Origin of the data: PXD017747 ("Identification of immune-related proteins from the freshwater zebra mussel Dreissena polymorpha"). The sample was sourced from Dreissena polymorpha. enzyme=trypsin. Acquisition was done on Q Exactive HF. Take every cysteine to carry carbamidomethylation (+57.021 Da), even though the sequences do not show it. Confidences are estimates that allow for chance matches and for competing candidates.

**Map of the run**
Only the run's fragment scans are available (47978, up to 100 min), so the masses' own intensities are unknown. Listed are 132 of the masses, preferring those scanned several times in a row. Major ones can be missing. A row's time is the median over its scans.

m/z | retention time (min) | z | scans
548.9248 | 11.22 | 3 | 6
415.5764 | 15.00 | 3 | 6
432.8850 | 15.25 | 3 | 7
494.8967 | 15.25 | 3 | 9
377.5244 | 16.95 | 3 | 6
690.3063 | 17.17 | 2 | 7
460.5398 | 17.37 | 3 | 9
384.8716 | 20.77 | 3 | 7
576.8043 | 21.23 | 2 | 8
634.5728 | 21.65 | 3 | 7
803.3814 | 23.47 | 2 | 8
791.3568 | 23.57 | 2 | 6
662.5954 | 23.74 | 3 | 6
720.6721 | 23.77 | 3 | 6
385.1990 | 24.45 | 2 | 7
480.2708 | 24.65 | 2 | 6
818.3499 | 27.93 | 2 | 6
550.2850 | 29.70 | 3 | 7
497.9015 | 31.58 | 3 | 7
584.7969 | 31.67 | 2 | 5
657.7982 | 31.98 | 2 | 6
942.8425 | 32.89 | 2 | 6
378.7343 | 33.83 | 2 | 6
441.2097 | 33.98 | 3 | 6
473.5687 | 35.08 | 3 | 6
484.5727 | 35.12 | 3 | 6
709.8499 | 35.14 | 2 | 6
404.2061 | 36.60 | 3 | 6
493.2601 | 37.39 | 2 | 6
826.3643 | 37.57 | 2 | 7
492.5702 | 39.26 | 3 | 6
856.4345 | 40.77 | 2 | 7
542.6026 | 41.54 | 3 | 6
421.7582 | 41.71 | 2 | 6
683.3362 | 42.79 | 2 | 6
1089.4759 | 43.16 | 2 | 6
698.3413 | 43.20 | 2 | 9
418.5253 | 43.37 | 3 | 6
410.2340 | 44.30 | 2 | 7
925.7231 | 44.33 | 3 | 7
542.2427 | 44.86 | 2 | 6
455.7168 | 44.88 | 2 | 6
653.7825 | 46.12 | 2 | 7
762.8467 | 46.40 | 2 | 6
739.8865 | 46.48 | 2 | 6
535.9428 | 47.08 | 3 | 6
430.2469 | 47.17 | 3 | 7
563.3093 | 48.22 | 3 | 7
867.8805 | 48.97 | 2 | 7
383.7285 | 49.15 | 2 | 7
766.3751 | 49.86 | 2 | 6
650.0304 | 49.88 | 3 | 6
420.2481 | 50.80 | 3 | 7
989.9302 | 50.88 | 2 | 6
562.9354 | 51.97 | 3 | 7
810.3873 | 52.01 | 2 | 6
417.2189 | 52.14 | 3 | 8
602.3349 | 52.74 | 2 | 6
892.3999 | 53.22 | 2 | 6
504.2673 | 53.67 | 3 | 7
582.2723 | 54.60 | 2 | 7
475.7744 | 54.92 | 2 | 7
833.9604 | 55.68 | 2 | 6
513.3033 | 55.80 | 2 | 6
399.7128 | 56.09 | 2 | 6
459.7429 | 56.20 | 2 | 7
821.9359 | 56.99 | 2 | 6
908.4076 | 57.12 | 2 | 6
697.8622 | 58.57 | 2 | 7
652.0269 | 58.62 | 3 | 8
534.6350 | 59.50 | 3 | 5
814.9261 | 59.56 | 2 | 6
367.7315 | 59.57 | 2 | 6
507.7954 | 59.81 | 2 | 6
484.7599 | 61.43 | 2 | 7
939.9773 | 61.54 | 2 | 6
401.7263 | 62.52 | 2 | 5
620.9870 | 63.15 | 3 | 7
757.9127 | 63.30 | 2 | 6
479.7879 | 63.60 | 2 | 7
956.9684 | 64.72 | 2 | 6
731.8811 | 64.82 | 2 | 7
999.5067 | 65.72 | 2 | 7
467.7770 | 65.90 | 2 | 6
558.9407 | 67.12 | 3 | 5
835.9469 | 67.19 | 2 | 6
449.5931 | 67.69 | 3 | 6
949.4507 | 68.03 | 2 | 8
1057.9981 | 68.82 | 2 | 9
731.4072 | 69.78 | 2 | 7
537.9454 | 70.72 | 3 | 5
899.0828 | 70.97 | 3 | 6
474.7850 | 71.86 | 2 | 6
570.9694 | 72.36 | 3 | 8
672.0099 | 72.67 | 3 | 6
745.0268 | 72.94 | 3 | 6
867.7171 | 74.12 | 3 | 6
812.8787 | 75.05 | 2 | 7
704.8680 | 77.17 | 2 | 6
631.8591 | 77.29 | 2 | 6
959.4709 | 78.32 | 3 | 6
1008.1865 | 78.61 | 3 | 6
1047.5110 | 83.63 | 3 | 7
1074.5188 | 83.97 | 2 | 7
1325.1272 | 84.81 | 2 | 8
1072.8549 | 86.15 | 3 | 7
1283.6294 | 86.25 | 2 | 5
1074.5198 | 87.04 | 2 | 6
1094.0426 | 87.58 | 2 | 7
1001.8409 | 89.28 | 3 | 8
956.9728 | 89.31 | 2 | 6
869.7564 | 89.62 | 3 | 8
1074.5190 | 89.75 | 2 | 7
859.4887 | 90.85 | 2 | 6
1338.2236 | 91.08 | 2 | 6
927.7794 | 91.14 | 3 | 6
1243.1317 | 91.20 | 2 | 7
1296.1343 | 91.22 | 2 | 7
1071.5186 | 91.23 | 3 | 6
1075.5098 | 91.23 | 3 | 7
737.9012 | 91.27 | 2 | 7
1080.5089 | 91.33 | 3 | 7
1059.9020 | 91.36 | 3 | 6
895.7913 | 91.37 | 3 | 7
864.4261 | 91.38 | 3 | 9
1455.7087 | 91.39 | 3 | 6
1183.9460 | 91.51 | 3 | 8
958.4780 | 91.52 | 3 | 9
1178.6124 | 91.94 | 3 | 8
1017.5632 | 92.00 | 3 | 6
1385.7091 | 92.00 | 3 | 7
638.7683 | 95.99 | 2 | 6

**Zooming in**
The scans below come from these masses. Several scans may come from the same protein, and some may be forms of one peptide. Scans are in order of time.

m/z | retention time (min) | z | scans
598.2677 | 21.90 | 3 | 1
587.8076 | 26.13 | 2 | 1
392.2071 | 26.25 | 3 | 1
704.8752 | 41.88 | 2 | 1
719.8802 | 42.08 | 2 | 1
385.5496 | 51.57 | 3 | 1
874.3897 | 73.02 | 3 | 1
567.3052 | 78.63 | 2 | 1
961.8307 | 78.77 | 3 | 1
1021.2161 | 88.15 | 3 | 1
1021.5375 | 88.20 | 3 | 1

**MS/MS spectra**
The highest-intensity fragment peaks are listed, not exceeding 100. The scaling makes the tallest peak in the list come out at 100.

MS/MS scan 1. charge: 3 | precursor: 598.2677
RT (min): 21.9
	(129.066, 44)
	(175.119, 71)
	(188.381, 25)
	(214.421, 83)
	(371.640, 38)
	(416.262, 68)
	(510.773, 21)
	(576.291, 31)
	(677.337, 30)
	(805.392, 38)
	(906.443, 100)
Sequence: QCTCTHVTQTCAAVR
Assignment confidence: 90%
Protein: Uncharacterized protein (DPMN_014557, A0A9D4S3J8)
Peak identities:
  175.12 y1
  416.26 y4
  576.29 y5
  677.34 y6
  805.39 y7
  906.44 y8

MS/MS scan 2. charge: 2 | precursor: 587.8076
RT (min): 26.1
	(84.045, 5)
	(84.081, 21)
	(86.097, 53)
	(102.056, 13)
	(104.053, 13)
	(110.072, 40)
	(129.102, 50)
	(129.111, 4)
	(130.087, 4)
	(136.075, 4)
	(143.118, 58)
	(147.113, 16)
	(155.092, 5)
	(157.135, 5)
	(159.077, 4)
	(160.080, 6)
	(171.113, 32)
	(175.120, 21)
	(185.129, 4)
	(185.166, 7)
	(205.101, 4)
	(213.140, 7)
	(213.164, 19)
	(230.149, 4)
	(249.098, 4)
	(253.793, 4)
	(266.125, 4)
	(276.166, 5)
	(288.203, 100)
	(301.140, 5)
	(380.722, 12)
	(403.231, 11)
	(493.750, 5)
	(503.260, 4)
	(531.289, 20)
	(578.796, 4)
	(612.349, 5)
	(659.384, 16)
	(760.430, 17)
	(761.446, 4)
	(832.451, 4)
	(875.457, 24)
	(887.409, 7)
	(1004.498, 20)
Sequence: GLEDTKQDLR
Assignment confidence: 99%
Protein: Uncharacterized protein (DPMN_133599, A0A9D4FY73)
Peak identities:
  84.05 immonium E-H2O
  84.08 immonium K-NH3
  86.10 immonium L/I
  102.06 immonium E
  143.12 a2
  171.11 b2
  175.12 y1
  230.15 internal-TK
  288.20 y2
  380.72 y6++
  403.23 y3
  493.75 y8-H2O++
  531.29 y4
  578.80 prec-H2O++
  659.38 y5
  760.43 y6
  875.46 y7
  887.41 b8
  1004.50 y8

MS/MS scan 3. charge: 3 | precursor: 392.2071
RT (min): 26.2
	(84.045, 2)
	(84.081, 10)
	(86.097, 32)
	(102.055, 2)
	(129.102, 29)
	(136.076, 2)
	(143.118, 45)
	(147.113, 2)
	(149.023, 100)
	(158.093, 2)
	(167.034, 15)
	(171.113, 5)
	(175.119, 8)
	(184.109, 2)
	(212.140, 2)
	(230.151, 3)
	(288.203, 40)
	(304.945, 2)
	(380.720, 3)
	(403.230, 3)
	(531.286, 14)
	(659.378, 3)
The same neutral mass as scan 2, in a different charge state and at about the same time. Recurring here: that scan's b2, y1, y2, y3, y4, y5 and y6++.
Sequence: GLEDTKQDLR
Assignment confidence: 99%
Protein: Uncharacterized protein (DPMN_133599, A0A9D4FY73)
Peak identities:
  84.05 immonium E-H2O
  84.08 immonium K-NH3
  86.10 immonium L/I
  102.06 immonium E
  143.12 a2
  158.09 y1-NH3
  171.11 b2
  175.12 y1
  212.14 internal-TK-H2O
  230.15 internal-TK
  288.20 y2
  380.72 y6++
  403.23 y3
  531.29 y4
  659.38 y5

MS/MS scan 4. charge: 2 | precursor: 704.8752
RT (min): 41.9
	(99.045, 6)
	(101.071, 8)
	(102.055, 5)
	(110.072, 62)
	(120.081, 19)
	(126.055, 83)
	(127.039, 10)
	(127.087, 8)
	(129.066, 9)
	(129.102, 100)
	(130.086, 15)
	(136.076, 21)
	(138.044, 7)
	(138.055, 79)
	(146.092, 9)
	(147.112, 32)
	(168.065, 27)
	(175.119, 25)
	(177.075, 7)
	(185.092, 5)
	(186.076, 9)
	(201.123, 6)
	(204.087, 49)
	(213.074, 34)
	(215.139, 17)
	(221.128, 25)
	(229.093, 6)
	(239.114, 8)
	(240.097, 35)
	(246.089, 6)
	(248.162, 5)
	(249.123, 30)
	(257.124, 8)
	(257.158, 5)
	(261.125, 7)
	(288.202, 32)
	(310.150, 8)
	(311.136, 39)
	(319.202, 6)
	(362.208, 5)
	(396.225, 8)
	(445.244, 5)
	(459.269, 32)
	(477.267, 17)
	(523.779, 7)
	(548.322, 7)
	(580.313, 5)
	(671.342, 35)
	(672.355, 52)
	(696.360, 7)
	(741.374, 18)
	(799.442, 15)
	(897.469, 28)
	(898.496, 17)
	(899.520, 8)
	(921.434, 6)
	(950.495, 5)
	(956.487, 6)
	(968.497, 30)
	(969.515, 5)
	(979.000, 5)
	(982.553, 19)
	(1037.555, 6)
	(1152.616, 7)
Sequence: QQAIAGVTYGTATK
Assignment confidence: 99%
Protein: Amine oxidase domain-containing protein (DPMN_159540, A0A9D4IP87)
Peak identities:
  101.07 a1
  129.10 y1-H2O
  130.09 y1-NH3
  136.08 immonium Y
  147.11 y1
  239.11 b2-H2O
  240.10 b2-NH3
  248.16 y2
  257.12 b2
  310.15 b3-H2O
  311.14 b3-NH3
  319.20 y3
  477.27 y5
  696.36 prec-NH3++
  741.37 y7
  897.47 y9
  950.50 y10-H2O
  968.50 y10
  1152.62 y12

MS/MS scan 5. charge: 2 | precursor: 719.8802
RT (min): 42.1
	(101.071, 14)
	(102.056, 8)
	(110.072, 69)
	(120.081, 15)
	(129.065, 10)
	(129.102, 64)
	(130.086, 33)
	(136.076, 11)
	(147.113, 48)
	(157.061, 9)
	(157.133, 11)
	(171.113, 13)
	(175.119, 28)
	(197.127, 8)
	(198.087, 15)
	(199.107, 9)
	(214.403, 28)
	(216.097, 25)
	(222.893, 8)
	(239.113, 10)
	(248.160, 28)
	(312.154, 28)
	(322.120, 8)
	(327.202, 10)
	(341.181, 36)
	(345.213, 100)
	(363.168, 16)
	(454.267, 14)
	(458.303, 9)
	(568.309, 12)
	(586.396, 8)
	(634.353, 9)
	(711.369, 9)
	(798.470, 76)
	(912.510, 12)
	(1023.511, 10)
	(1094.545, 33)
Sequence: none found

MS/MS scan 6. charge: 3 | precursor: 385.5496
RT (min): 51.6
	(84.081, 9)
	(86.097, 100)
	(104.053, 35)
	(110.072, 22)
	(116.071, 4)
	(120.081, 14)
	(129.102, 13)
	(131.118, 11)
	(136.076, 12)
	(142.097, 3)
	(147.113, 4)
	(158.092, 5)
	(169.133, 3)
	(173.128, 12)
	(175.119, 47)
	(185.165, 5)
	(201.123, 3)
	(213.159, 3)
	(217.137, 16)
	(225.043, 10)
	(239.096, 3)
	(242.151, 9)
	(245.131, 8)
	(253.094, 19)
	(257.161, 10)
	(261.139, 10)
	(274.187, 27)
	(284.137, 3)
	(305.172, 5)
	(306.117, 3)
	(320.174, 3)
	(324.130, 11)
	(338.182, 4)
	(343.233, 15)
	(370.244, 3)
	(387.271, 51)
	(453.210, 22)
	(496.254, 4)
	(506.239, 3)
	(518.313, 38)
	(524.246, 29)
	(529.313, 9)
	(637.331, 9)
Sequence: KHLEEMLVR
Assignment confidence: 75%
Protein: Uncharacterized protein (DPMN_137194, A0A9D4JEI3), if the peptide is right
Peak identities:
  84.08 immonium K-NH3
  86.10 immonium L/I
  104.05 immonium M
  110.07 immonium H
  158.09 y1-NH3
  175.12 y1
  185.17 internal-LV-CO
  213.16 internal-LV
  217.14 internal-ML-CO
  245.13 internal-ML
  257.16 y2-NH3
  274.19 y2
  370.24 y3-NH3
  387.27 y3
  518.31 y4
  637.33 b5

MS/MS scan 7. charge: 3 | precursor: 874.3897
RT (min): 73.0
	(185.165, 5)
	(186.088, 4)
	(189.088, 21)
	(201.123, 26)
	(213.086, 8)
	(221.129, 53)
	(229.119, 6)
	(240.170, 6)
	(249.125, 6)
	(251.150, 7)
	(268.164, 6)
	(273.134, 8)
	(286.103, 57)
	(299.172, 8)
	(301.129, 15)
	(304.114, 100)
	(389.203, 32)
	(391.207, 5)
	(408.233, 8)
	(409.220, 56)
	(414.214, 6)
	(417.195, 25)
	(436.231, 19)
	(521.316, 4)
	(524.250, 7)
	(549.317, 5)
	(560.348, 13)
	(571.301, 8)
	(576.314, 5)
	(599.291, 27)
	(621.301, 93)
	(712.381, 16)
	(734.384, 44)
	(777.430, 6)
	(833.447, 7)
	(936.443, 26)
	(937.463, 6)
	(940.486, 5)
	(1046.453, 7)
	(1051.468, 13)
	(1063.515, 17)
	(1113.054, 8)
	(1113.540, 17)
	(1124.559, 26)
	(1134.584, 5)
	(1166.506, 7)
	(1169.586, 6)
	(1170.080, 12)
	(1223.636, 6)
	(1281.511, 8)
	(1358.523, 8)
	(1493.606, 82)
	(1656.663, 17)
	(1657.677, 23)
Sequence: TSDIIGQLHYPDDDDSDIPDYAR
Assignment confidence: 99%
Protein: Amine oxidase domain-containing protein (DPMN_159540, A0A9D4IP87)
Peak identities:
  186.09 internal-GQ
  189.09 b2
  201.12 internal-DI-CO
  213.09 internal-PD
  229.12 internal-DI
  251.15 internal-LH
  273.13 internal-HY-CO
  286.10 b3-H2O
  299.17 internal-IGQ
  301.13 internal-HY
  304.11 b3
  389.20 a4
  391.21 y3-H2O
  409.22 y3
  414.21 internal-LHY
  417.20 b4
  436.23 internal-GQLH
  524.25 y4
  621.30 y5
  734.38 y6
  936.44 y8
  1046.45 y18++
  1051.47 y9
  1166.51 y10
  1281.51 y11
  1493.61 y13
  1656.66 y14
  1657.68 y14 13C

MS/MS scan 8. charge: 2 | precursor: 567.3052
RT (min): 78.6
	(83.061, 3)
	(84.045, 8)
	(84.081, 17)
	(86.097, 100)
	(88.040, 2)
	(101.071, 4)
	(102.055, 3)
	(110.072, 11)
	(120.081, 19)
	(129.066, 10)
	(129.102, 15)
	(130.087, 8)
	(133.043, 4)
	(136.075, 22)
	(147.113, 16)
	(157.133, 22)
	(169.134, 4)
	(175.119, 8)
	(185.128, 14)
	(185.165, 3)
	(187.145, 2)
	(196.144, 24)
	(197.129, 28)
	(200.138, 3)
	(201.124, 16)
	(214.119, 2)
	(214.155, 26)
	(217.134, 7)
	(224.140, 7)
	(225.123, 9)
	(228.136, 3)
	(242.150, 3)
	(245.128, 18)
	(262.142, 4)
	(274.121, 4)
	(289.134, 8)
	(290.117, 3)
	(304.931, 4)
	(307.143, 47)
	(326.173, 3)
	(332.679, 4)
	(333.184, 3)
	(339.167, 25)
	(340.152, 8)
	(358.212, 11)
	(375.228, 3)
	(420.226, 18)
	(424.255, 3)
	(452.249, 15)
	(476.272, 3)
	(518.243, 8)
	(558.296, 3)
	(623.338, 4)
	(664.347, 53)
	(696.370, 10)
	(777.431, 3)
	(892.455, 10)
Sequence: QIDIPFLCK
Assignment confidence: 99%
Protein: Amine oxidase domain-containing protein (DPMN_159540, A0A9D4IP87)
Peak identities:
  84.05 immonium Q-NH3
  84.08 immonium K-NH3
  86.10 immonium L/I
  88.04 immonium D
  101.07 a1
  120.08 immonium F
  129.10 y1-H2O
  130.09 y1-NH3
  133.04 immonium C(cam)
  147.11 y1
  214.16 a2
  217.13 internal-PF-CO
  224.14 b2-H2O
  225.12 b2-NH3
  242.15 b2
  245.13 internal-PF
  274.12 internal-LC
  289.13 y2-H2O
  290.12 y2-NH3
  307.14 y2
  326.17 internal-DIP
  332.68 y5++
  339.17 b3-H2O
  340.15 b3-NH3
  358.21 internal-IPF
  420.23 y3
  452.25 b4-H2O
  518.24 internal-PFLC
  558.30 prec-H2O++
  664.35 y5
  696.37 b6-H2O
  777.43 y6
  892.46 y7

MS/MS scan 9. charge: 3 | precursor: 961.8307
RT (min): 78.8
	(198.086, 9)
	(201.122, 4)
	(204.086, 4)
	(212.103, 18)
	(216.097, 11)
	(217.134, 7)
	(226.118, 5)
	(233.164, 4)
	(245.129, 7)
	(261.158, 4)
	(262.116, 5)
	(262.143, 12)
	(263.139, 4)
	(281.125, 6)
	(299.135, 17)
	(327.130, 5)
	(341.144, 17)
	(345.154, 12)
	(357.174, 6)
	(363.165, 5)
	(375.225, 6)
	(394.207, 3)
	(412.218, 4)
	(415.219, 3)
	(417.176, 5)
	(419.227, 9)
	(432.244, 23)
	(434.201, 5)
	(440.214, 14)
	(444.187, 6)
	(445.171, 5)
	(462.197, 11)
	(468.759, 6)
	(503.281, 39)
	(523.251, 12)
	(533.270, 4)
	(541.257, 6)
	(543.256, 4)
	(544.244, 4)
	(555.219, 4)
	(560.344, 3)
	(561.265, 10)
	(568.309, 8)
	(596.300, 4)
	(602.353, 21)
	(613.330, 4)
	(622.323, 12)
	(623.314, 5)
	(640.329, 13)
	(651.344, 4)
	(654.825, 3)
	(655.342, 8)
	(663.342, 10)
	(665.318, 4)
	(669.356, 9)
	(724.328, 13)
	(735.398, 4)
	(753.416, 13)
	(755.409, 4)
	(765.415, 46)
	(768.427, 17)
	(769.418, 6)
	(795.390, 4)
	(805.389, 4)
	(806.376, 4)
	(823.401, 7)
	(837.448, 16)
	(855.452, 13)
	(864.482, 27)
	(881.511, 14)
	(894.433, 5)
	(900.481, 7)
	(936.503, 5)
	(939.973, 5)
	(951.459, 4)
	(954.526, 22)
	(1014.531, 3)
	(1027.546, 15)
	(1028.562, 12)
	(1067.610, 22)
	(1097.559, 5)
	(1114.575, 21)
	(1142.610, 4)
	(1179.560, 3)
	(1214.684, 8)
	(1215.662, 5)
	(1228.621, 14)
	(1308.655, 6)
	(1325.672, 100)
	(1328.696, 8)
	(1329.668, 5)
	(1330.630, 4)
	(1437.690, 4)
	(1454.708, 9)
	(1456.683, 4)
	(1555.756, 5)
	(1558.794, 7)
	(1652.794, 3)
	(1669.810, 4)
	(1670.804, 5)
Sequence: SVKPGADVTVLFNTEPNSYVYVAGLDK
Assignment confidence: 99%
Protein: Alpha-2-macroglobulin bait region domain-containing protein (DPMN_178341, A0A9D4EAQ3)
Peak identities:
  198.09 internal-NT-H2O
  201.12 internal-VT
  212.10 internal-PN
  216.10 internal-NT
  226.12 internal-PGA
  233.16 internal-LF-CO
  261.16 internal-LF
  262.14 y2
  263.14 internal-YV
  281.13 internal-PNS-H2O
  299.14 internal-PNS
  341.14 internal-EPN
  345.15 internal-FNT-H2O
  357.17 internal-AGLD
  363.17 internal-FNT
  375.23 y3
  415.22 y4-NH3
  419.23 b9-H2O++
  432.24 y4
  440.21 internal-PGADV
  462.20 internal-PNSY
  468.76 b10-H2O++
  503.28 y5
  561.27 internal-PNSYV
  602.35 y6
  654.83 y12-NH3++
  655.34 b7
  663.34 y12++
  724.33 internal-PNSYVY
  765.42 y7
  837.45 b9-H2O
  855.45 b9
  864.48 y8
  936.50 b10-H2O
  954.53 b10
  1027.55 y9
  1067.61 b11
  1097.56 y10-NH3
  1114.58 y10
  1214.68 b12
  1228.62 y11
  1308.66 y12-NH3
  1325.67 y12
  1437.69 y13-NH3
  1454.71 y13
  1555.76 y14
  1558.79 b15
  1652.79 y15-NH3
  1669.81 y15
  1670.80 y15 13C

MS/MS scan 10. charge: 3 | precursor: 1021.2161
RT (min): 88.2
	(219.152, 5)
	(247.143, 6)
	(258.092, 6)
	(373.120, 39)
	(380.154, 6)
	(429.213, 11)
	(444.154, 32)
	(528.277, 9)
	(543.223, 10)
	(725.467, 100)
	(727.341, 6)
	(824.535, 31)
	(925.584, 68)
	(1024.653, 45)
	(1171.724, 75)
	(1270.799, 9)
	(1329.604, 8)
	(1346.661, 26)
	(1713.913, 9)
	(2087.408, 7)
Sequence: VSGANVITGQAANYPCDAVFVTVPLNILR isolated at M+2
Assignment confidence: 90%
Protein: Amine oxidase domain-containing protein (DPMN_159540, A0A9D4IP87)
Peak identities:
  247.14 internal-VF
  258.09 internal-PC
  373.12 internal-PCD
  429.21 b5
  444.15 internal-PCDA
  528.28 b6
  543.22 internal-PCDAV
  725.47 y6
  824.54 y7
  925.58 y8
  1024.65 y9
  1171.72 y10
  1270.80 y11
  1346.66 b14
  1713.91 y15

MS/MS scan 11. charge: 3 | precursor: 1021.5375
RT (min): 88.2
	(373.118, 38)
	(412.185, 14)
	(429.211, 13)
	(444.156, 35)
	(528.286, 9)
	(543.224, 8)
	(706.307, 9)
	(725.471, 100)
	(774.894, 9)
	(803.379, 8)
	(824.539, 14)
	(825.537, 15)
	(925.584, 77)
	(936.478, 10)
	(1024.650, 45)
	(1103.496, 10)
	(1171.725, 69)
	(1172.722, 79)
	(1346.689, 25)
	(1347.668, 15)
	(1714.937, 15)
Sequence: VSGANVITGQAAN(deam)YPCDAVFVTVPLNILR isolated at M+2
Assignment confidence: 50%
Alternative assignments: VSGANVITGQAANYPCDAVFVTVPLNILR isolated at M+3, 30%; VSGANVITGQ(deam)AANYPCDAVFVTVPLNILR isolated at M+2, 10%
The 1 Da shift has two readings: isotope or deamidation.
Protein: Amine oxidase domain-containing protein (DPMN_159540, A0A9D4IP87)
Peak identities (first sequence):
  373.12 internal-PCD
  412.19 b5-NH3
  429.21 b5
  444.16 internal-PCDA
  528.29 b6
  543.22 internal-PCDAV
  725.47 y6
  824.54 y7
  825.54 y7 13C
  925.58 y8
  1024.65 y9
  1171.73 y10
  1172.72 y10 13C
  1347.67 b14

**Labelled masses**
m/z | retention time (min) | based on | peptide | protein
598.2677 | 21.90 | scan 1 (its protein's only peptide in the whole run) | QCTCTHVTQTCAAVR | Uncharacterized protein (A0A9D4S3J8) (rests on one peptide)
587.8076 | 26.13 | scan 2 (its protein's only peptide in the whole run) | GLEDTKQDLR | Uncharacterized protein (A0A9D4FY73) (rests on one peptide)
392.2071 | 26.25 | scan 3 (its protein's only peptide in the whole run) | GLEDTKQDLR | Uncharacterized protein (A0A9D4FY73) (rests on one peptide)
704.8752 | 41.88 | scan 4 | QQAIAGVTYGTATK | Amine oxidase domain-containing protein (A0A9D4IP87)
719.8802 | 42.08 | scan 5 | unknown | -
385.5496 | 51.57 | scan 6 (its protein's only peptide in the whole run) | KHLEEMLVR (uncertain) | Uncharacterized protein (A0A9D4JEI3), if the peptide is right (rests on one peptide)
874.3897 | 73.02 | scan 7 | TSDIIGQLHYPDDDDSDIPDYAR | Amine oxidase domain-containing protein (A0A9D4IP87)
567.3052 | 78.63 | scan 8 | QIDIPFLCK | Amine oxidase domain-containing protein (A0A9D4IP87)
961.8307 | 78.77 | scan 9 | SVKPGADVTVLFNTEPNSYVYVAGLDK | Alpha-2-macroglobulin bait region domain-containing protein (A0A9D4EAQ3)
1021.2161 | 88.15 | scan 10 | VSGANVITGQAANYPCDAVFVTVPLNILR isolated at M+2 | Amine oxidase domain-containing protein (A0A9D4IP87)
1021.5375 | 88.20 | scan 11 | VSGANVITGQAAN(deam)YPCDAVFVTVPLNILR isolated at M+2 (uncertain) | Amine oxidase domain-containing protein (A0A9D4IP87)

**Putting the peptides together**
- Scans 4, 7, 8, 10 and 11: 4 peptides of Amine oxidase domain-containing protein (DPMN_159540, A0A9D4IP87). These scans cover residues 352-389, 392-405 and 427-449 of its 574 residues.